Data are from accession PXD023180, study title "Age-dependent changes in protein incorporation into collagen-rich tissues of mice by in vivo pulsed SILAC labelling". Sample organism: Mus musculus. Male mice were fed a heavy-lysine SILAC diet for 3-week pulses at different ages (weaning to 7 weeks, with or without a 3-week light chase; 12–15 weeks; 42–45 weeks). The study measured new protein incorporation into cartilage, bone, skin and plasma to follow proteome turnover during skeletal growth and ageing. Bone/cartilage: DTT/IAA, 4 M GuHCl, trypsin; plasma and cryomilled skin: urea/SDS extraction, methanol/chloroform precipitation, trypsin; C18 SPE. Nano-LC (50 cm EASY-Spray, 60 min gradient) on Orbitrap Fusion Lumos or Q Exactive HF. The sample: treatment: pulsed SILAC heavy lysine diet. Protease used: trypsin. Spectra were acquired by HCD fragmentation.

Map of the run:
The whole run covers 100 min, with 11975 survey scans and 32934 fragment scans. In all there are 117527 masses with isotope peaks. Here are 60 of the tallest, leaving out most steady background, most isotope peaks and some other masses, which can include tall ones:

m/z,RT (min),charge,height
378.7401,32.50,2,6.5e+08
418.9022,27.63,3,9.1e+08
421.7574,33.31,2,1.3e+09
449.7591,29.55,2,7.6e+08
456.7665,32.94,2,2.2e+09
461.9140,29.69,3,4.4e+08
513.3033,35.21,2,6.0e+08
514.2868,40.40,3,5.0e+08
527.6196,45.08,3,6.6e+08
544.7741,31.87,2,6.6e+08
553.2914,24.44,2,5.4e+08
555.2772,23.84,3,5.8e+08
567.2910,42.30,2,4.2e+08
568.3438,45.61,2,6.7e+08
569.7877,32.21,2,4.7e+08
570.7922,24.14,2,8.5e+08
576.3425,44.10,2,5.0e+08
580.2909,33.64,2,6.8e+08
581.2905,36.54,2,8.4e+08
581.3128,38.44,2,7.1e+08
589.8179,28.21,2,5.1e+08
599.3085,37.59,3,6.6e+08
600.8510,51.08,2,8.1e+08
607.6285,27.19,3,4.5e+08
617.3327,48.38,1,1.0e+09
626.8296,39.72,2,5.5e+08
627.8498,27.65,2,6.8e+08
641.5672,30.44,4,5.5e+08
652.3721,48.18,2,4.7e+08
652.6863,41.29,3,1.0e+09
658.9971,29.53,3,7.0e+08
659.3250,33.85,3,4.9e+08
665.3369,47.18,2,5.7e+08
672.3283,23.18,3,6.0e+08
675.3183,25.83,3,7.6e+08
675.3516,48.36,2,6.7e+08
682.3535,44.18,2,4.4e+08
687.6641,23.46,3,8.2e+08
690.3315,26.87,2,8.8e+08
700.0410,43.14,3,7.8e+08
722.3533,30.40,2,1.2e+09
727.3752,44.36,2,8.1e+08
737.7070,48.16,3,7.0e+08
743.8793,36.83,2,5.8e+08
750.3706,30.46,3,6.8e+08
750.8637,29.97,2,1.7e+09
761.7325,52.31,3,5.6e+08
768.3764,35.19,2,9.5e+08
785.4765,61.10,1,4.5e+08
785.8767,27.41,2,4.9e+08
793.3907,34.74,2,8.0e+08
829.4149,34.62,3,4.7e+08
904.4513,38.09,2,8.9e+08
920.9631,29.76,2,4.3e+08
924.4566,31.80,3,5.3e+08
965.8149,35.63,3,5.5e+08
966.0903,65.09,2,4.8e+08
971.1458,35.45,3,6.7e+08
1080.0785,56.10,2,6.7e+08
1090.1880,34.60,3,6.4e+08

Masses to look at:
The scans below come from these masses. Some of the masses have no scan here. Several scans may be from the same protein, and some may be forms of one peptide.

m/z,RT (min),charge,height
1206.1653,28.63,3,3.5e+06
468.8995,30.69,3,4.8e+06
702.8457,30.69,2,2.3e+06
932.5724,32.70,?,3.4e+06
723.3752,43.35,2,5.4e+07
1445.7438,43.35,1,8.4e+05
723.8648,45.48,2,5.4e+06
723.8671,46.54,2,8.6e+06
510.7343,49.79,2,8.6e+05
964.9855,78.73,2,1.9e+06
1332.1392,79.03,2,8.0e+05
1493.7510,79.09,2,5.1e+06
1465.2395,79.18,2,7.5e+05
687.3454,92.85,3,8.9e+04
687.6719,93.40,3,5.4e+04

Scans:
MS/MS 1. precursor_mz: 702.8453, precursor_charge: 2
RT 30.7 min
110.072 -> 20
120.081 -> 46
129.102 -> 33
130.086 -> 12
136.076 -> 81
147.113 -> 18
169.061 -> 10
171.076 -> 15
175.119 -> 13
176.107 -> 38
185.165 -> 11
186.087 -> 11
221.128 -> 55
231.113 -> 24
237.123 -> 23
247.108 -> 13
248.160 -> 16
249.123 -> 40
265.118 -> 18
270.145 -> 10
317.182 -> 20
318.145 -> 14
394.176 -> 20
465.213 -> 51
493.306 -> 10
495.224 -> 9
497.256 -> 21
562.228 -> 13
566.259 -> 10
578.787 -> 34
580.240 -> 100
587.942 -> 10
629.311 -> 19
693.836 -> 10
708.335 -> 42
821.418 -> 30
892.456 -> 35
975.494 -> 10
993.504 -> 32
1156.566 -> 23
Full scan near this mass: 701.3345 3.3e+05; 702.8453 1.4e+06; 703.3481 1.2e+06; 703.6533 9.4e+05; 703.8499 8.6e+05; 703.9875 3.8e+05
Proposed sequence: FTYTALKDGC(cam)TK
Confidence in the match: 99%
Next best: none in contention
Ions assigned: 580.240 -> y5 | 136.076 -> imm. Y | 221.128 -> a2 | 465.213 -> y4 | 120.081 -> imm. F | 708.335 -> y6 | 249.123 -> b2 | 892.456 -> y8 | 578.787 -> y10(2+) | 129.102 -> y1-H2O | 993.504 -> y9 | 821.418 -> y7 | 231.113 -> b2-H2O | 237.123 -> internal TY-CO | 1156.566 -> y10 | 497.256 -> y9(2+) | 394.176 -> b3-H2O | 629.311 -> y11(2+) | 265.118 -> internal TY | 147.113 -> y1 | 248.160 -> y2 | 562.228 -> y5-H2O | 247.108 -> internal TY-H2O | 130.086 -> y1-NH3 | 693.836 -> precursor-H2O(2+) | 975.494 -> y9-H2O | 566.259 -> b5-H2O | 495.224 -> b4-H2O

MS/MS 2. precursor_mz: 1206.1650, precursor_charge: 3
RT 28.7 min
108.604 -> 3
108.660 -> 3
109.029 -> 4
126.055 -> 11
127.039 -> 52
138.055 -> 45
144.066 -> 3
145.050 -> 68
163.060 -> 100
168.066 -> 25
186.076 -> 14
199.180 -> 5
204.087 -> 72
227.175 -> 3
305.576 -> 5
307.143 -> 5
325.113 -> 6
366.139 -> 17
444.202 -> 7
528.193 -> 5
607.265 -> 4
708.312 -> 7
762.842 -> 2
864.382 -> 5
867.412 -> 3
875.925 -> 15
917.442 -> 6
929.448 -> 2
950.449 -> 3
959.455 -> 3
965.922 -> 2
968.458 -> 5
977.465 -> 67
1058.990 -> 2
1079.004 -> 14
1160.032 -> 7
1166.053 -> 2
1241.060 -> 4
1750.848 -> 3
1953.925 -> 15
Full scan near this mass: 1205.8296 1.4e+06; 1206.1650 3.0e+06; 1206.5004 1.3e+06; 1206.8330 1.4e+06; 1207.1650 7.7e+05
Proposed sequence: LLSTEGSQN(HexNAc2Hex9)ITYHC(cam)K selected as M+1
Confidence in the match: 90%
Next best: none in contention
Ions assigned: 204.087 -> HexNAc oxonium | 977.465 -> Y1(2+) | 138.055 -> HexNAc fragment oxonium | 168.066 -> HexNAc-2H2O oxonium | 366.139 -> HexHexNAc oxonium | 875.925 -> Y0(2+) | 1953.925 -> Y1 | 186.076 -> HexNAc-H2O oxonium | 1079.004 -> Y2(2+) | 708.312 -> y5 | 1160.032 -> Y3(2+) | 444.202 -> y3 | 199.180 -> a2 | 307.143 -> y2 | 528.193 -> Hex2HexNAc oxonium | 607.265 -> y4 | 1241.060 -> Y4(2+) | 227.175 -> b2 | 144.066 -> HexNAc fragment oxonium | 1750.848 -> Y0 | 762.842 -> y13(2+)

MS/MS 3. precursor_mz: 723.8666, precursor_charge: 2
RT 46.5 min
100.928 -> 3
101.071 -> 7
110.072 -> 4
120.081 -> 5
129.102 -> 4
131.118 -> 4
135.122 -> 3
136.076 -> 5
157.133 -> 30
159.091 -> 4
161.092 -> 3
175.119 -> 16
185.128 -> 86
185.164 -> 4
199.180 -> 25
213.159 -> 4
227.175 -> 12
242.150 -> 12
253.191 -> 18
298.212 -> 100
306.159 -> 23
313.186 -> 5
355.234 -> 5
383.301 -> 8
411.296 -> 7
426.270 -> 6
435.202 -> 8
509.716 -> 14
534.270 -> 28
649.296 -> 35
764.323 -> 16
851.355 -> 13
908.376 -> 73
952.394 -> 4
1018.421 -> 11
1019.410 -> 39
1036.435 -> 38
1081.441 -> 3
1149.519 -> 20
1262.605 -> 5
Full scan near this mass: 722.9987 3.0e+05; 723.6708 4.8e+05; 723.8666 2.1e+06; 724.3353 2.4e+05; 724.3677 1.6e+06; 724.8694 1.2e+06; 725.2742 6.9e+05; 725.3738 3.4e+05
Proposed sequence: ALLIQGSN(deam)DVEMR
Confidence in the match: 99%
Next best: none in contention
Ions assigned: 298.212 -> b3 | 185.128 -> b2 | 908.376 -> y8 | 1019.410 -> y9-NH3 | 1036.435 -> y9 | 649.296 -> y5 | 157.133 -> a2 | 534.270 -> y4 | 199.180 -> internal LL-CO | 306.159 -> y2 | 1149.519 -> y10 | 175.119 -> y1 | 764.323 -> y6 | 509.716 -> y9-H2O(2+) | 851.355 -> y7 | 242.150 -> internal IQ | 227.175 -> internal LL | 1018.421 -> y9-H2O | 435.202 -> y3 | 383.301 -> a4 | 411.296 -> b4 | 101.071 -> imm. Q | 355.234 -> internal LIQ | 1262.605 -> y11

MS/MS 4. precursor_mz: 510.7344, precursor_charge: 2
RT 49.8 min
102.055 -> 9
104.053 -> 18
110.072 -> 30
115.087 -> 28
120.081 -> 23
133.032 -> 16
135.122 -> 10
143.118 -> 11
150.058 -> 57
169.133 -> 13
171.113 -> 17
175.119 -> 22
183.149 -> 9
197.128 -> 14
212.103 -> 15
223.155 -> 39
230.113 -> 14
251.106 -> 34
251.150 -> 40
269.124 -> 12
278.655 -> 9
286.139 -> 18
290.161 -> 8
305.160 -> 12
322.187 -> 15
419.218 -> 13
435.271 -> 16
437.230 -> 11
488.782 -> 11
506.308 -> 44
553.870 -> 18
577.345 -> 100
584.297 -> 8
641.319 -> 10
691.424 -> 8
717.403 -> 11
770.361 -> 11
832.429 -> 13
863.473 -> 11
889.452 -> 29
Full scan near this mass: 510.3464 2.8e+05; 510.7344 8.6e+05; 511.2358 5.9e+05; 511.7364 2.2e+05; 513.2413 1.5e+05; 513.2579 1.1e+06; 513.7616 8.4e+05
Proposed sequence: HIWFGETM
Confidence in the match: 99%
Next best: none in contention
Ions assigned: 150.058 -> y1 | 251.150 -> b2 | 223.155 -> a2 | 251.106 -> y2 | 110.072 -> imm. H | 120.081 -> imm. F | 104.053 -> imm. M | 419.218 -> b3-H2O | 437.230 -> b3 | 770.361 -> b6 | 641.319 -> b5 | 102.055 -> imm. E | 584.297 -> b4

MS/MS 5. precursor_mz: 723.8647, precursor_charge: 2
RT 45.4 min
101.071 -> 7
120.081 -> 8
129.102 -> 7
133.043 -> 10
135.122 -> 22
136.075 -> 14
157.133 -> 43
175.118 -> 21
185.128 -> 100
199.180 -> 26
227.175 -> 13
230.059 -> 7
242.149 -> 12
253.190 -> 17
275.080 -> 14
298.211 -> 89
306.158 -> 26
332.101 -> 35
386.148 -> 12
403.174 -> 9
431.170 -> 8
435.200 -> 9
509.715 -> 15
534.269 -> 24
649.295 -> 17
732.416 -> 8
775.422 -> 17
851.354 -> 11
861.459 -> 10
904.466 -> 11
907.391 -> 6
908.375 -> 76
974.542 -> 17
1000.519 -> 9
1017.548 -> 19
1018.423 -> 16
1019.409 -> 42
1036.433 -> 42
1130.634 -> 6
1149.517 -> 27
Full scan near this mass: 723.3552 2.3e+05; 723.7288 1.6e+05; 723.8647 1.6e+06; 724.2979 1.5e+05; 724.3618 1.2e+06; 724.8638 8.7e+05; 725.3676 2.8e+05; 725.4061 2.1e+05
Same precursor as scan 3. Recurring here: that scan's y2, y3, y4, y5, y7, y8, y9 and y10.
Proposed sequence: ALLIQGSN(deam)DVEMR
Confidence in the match: 98%
Next best: none in contention
Ions assigned: 185.128 -> b2 | 298.211 -> b3 | 908.375 -> y8 | 157.133 -> a2 | 1019.409 -> y9-NH3 | 1036.433 -> y9 | 1149.517 -> y10 | 199.180 -> internal LL-CO | 306.158 -> y2 | 534.269 -> y4 | 175.118 -> y1 | 649.295 -> y5 | 1018.423 -> y9-H2O | 509.715 -> y9-H2O(2+) | 227.175 -> internal LL | 242.149 -> internal IQ | 851.354 -> y7 | 435.200 -> y3 | 101.071 -> imm. Q

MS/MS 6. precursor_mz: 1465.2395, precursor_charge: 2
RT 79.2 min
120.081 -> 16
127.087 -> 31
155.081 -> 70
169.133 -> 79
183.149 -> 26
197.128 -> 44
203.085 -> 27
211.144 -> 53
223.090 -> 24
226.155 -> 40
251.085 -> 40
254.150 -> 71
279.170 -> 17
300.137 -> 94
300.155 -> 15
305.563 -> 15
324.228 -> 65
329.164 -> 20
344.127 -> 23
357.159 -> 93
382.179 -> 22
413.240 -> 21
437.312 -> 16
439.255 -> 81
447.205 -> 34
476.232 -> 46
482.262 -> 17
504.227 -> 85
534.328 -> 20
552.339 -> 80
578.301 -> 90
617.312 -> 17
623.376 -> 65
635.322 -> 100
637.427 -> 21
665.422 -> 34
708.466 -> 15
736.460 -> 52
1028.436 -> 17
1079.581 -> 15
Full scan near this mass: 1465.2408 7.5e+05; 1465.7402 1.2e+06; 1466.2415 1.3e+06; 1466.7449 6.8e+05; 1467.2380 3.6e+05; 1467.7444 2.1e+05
Proposed sequence: LPIIDIAPMDIGGAEQEFGVDIGPVCFL
Confidence in the match: 90%
Next best: none in contention
Ions assigned: 635.322 -> y6 | 300.137 -> internal APM | 357.159 -> internal GPVC | 578.301 -> y5 | 439.255 -> internal PIID | 552.339 -> b5 | 254.150 -> internal GPV | 623.376 -> internal PIIDIA | 324.228 -> b3 | 211.144 -> b2 | 736.460 -> b7 | 447.205 -> internal PVCF | 665.422 -> b6 | 183.149 -> a2 | 344.127 -> internal PMD | 382.179 -> y3 | 637.427 -> a6 | 413.240 -> internal IDIA | 534.328 -> b5-H2O | 279.170 -> y2 | 437.312 -> b4 | 120.081 -> imm. F | 708.466 -> a7 | 1079.581 -> b10 | 300.155 -> internal DIA

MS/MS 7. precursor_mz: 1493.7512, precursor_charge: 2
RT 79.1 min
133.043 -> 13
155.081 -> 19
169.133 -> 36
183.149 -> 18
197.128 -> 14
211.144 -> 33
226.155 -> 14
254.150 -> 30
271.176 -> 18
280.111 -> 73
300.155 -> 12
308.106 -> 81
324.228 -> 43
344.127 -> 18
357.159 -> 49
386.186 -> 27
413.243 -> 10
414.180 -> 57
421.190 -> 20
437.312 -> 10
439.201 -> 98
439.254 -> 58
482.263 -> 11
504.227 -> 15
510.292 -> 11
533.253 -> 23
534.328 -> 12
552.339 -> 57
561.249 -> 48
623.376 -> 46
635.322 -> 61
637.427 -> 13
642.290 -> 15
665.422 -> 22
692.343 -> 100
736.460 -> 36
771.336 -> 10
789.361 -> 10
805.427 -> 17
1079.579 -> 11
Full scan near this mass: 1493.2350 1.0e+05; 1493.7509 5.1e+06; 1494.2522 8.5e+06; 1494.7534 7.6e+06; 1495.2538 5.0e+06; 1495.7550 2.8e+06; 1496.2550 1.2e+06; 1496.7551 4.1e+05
Compared with scan 6, the neutral mass is about 57.02 Da heavier. Shared peaks include scan 6's b2, b3, b4, b5, b6, b7 and b10. Shifted by that mass: that scan's y3 to 439.201, y5 to 635.322, y6 to 692.343.
Proposed sequence: LPIIDIAPMDIGGAEQEFGVDIGPVC(cam)FL
Confidence in the match: 90%
Next best: none in contention
Ions assigned: 692.343 -> y6 | 439.201 -> y3 | 308.106 -> internal C(cam)F | 280.111 -> internal C(cam)F-CO | 635.322 -> y5 | 439.254 -> internal PIID | 552.339 -> b5 | 414.180 -> internal GPVC(cam) | 357.159 -> internal PVC(cam) | 623.376 -> internal PIIDIA | 324.228 -> b3 | 169.133 -> internal PV-CO | 736.460 -> b7 | 211.144 -> b2 | 254.150 -> internal GPV | 665.422 -> b6 | 421.190 -> y3-H2O | 155.081 -> internal GP | 183.149 -> a2 | 344.127 -> internal PMD | 805.427 -> y7 | 504.227 -> internal PVC(cam)F | 197.128 -> internal PV | 133.043 -> imm. C(cam) | 637.427 -> a6 | 534.328 -> b5-H2O | 300.155 -> internal DIA | 1079.579 -> b10 | 437.312 -> b4

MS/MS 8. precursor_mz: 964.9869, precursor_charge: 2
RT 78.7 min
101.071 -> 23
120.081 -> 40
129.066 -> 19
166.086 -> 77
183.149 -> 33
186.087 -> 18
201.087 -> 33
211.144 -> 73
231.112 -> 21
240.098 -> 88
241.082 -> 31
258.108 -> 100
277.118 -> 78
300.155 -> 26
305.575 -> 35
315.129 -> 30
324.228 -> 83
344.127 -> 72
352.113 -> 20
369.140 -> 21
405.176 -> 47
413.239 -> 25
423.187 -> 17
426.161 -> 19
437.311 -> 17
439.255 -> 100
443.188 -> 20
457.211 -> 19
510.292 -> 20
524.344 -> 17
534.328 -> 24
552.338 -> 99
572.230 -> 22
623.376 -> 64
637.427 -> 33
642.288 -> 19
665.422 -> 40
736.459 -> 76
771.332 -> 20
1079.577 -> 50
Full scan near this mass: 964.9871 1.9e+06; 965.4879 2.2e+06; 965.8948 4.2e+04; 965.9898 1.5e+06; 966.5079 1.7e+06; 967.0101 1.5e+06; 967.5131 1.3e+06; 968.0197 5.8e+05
Against scan 6, the neutral mass is about 1000.51 Da lighter. Recurring here: scan 6's b2, b3, b4, b5, b6, b7 and b10.
Proposed sequence: LPIIDIAPMDIGGAEQEF
Confidence in the match: 99%
Next best: none in contention
Ions assigned: 439.255 -> internal PIID | 258.108 -> internal EQ | 552.338 -> b5 | 240.098 -> internal EQ-H2O | 324.228 -> b3 | 277.118 -> y2-H2O | 166.086 -> y1 | 736.459 -> b7 | 211.144 -> b2 | 344.127 -> internal PMD | 623.376 -> internal PIIDIA | 1079.577 -> b10 | 405.176 -> y3-H2O | 665.422 -> b6 | 120.081 -> imm. F | 201.087 -> internal AE | 637.427 -> a6 | 183.149 -> a2 | 315.129 -> internal GGAE | 300.155 -> internal DIA | 413.239 -> internal IDIA | 534.328 -> b5-H2O | 101.071 -> imm. Q | 129.066 -> internal GA | 457.211 -> internal PMDI | 186.087 -> internal GGA | 437.311 -> b4 | 524.344 -> a5 | 423.187 -> y3

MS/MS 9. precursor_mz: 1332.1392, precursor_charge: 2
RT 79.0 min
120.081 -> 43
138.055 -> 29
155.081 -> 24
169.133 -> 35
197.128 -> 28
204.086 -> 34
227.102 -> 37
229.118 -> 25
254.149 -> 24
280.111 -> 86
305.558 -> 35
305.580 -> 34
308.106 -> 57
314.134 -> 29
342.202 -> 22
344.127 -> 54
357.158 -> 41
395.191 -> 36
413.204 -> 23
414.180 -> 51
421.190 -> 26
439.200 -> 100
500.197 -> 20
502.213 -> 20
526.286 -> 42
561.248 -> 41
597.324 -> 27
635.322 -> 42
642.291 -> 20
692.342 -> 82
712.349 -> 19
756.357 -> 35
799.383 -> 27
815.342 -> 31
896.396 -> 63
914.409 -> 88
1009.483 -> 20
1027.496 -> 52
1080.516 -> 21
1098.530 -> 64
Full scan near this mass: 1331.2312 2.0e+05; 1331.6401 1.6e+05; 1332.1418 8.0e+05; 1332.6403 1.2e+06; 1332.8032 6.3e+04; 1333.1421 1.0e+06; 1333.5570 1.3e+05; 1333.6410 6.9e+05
Compared with scan 7, this peptide measures about 323.22 Da lighter. The peaks in common include scan 7's y3, y5 and y6. Moved by the same mass: scan 7's b5 to 229.118 (b2 here), b6 to 342.202 (b3 here), b10 to 756.357 (b7 here).
Proposed sequence: IDIAPMDIGGAEQEFGVDIGPVC(cam)FL
Confidence in the match: 90%
Next best: none in contention
Ions assigned: 439.200 -> y3 | 692.342 -> y6 | 344.127 -> internal PMD | 414.180 -> internal GPVC(cam) | 120.081 -> imm. F | 635.322 -> y5 | 357.158 -> internal PVC(cam) | 756.357 -> b7 | 421.190 -> y3-H2O | 229.118 -> b2 | 254.149 -> internal GPV | 342.202 -> b3

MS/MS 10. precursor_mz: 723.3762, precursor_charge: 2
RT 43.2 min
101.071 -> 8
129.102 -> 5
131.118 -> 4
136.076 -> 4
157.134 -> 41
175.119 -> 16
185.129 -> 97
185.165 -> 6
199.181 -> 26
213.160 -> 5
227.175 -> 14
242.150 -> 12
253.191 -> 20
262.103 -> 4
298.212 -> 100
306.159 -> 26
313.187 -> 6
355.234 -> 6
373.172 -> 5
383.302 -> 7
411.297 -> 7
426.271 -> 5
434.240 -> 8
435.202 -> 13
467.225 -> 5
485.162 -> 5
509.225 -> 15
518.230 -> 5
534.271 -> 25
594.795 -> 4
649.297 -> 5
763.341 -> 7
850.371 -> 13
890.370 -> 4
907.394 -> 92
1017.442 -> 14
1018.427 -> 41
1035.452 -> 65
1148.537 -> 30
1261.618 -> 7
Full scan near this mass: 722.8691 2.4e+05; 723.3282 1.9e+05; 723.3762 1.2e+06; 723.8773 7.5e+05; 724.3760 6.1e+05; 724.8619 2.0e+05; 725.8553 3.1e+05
Relative to scan 5, the neutral mass is about 0.98 Da lighter. Recurring here: scan 5's b2, b3, y1, y2, y3, y4 and y5. Shifted by that mass: scan 5's y7 to 850.371, y8 to 907.394, y9 to 1035.452, y10 to 1148.537.
Proposed sequence: ALLIQGSNDVEMR
Confidence in the match: 99%
Next best: none in contention
Ions assigned: 298.212 -> b3 | 185.129 -> b2 | 907.394 -> y8 | 1035.452 -> y9 | 157.134 -> a2 | 1018.427 -> y9-NH3 | 1148.537 -> y10 | 306.159 -> y2 | 199.181 -> internal LL-CO | 534.271 -> y4 | 175.119 -> y1 | 509.225 -> y9-H2O(2+) | 1017.442 -> y9-H2O | 227.175 -> internal LL | 850.371 -> y7 | 435.202 -> y3 | 242.150 -> internal IQ | 101.071 -> imm. Q | 763.341 -> y6 | 383.302 -> a4 | 411.297 -> b4 | 1261.618 -> y11 | 355.234 -> internal LIQ | 649.297 -> y5 | 373.172 -> y6-H2O(2+) | 518.230 -> y9(2+) | 890.370 -> y8-NH3

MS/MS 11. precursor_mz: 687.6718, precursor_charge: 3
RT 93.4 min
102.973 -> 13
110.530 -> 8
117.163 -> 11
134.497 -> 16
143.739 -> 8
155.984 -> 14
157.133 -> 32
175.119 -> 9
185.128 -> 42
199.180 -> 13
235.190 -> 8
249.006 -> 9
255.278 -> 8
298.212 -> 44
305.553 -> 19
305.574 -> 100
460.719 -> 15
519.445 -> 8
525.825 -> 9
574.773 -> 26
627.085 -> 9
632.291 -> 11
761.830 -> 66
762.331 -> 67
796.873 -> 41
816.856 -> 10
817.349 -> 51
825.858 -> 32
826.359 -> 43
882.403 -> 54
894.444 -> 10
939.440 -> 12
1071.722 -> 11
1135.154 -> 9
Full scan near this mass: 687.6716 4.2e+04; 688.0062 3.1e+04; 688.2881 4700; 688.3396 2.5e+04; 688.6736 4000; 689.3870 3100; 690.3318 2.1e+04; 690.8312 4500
Relative to scan 3, this peptide measures about 614.27 Da heavier. Shared peaks include scan 3's b2, b3 and y1.
Proposed sequence: ALLIQGSN(deam)DVEMRAEGNSR
Confidence in the match: 85%
Next best: none in contention
Ions assigned: 762.331 -> y14(2+) 13C | 761.830 -> y14(2+) | 882.403 -> y16(2+) | 817.349 -> y15-NH3(2+) | 298.212 -> b3 | 826.359 -> y15(2+) 13C | 185.128 -> b2 | 825.858 -> y15(2+) | 157.133 -> a2 | 574.773 -> y10(2+) | 460.719 -> y8(2+) | 632.291 -> y11(2+) | 816.856 -> y15-H2O(2+) | 175.119 -> y1

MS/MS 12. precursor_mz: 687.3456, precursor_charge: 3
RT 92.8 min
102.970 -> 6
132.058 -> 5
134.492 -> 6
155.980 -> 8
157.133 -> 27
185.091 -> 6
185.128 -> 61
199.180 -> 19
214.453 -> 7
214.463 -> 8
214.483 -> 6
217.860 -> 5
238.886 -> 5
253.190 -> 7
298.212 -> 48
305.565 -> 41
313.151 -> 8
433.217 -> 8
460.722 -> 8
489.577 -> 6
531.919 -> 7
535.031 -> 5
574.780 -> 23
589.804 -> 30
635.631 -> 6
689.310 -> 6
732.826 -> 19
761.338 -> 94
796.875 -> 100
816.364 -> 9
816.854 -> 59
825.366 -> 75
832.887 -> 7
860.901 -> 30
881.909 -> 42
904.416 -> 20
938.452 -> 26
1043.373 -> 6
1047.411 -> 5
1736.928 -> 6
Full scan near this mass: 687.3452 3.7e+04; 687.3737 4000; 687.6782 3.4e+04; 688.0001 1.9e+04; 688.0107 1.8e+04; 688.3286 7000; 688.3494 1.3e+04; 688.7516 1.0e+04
Against scan 11, this peptide measures about 0.98 Da lighter. Recurring here: scan 11's b2, b3, y8(2+) and y10(2+). Shifted by that mass, divided by the ion's charge: scan 11's y14(2+) to 761.338, y15(2+) to 825.366, y16(2+) to 881.909.
Proposed sequence: ALLIQGSNDVEMRAEGNSR
Confidence in the match: 99%
Next best: none in contention
Ions assigned: 761.338 -> y14(2+) | 825.366 -> y15(2+) | 185.128 -> b2 | 816.854 -> y15-NH3(2+) | 298.212 -> b3 | 881.909 -> y16(2+) | 157.133 -> a2 | 938.452 -> y17(2+) | 574.780 -> y10(2+) | 732.826 -> y13(2+) | 816.364 -> y15-H2O(2+) | 460.722 -> y8(2+) | 433.217 -> y4 | 689.310 -> y12(2+)

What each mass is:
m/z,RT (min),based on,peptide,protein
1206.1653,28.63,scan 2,LLSTEGSQN(HexNAc2Hex9)ITYHC(cam)K selected as M+1,Col2a1
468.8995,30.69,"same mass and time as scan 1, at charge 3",FTYTALKDGC(cam)TK,Col2a1
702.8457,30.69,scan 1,FTYTALKDGC(cam)TK,Col2a1
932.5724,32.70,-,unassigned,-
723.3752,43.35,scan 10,ALLIQGSNDVEMR,Col2a1
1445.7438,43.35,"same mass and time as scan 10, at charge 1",ALLIQGSNDVEMR,Col2a1
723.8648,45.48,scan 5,ALLIQGSN(deam)DVEMR,Col2a1
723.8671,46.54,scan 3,ALLIQGSN(deam)DVEMR,Col2a1
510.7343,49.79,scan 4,HIWFGETM,Col2a1
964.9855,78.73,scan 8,LPIIDIAPMDIGGAEQEF,Col2a1
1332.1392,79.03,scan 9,IDIAPMDIGGAEQEFGVDIGPVC(cam)FL,Col2a1
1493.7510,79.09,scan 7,LPIIDIAPMDIGGAEQEFGVDIGPVC(cam)FL,Col2a1
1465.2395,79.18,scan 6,LPIIDIAPMDIGGAEQEFGVDIGPVCFL,Col2a1
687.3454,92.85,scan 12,ALLIQGSNDVEMRAEGNSR,Col2a1
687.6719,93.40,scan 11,ALLIQGSN(deam)DVEMRAEGNSR,Col2a1

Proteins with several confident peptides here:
- Scans 1, 2, 3, 4, 5, 6, 7, 8, 9, 10, 11 and 12: 8 peptides of Collagen alpha-1(II) chain (Col2a1, P28481). These scans cover residues 1346-1353, 1380-1394, 1410-1440 and 1460-1487 of its 1487 residues.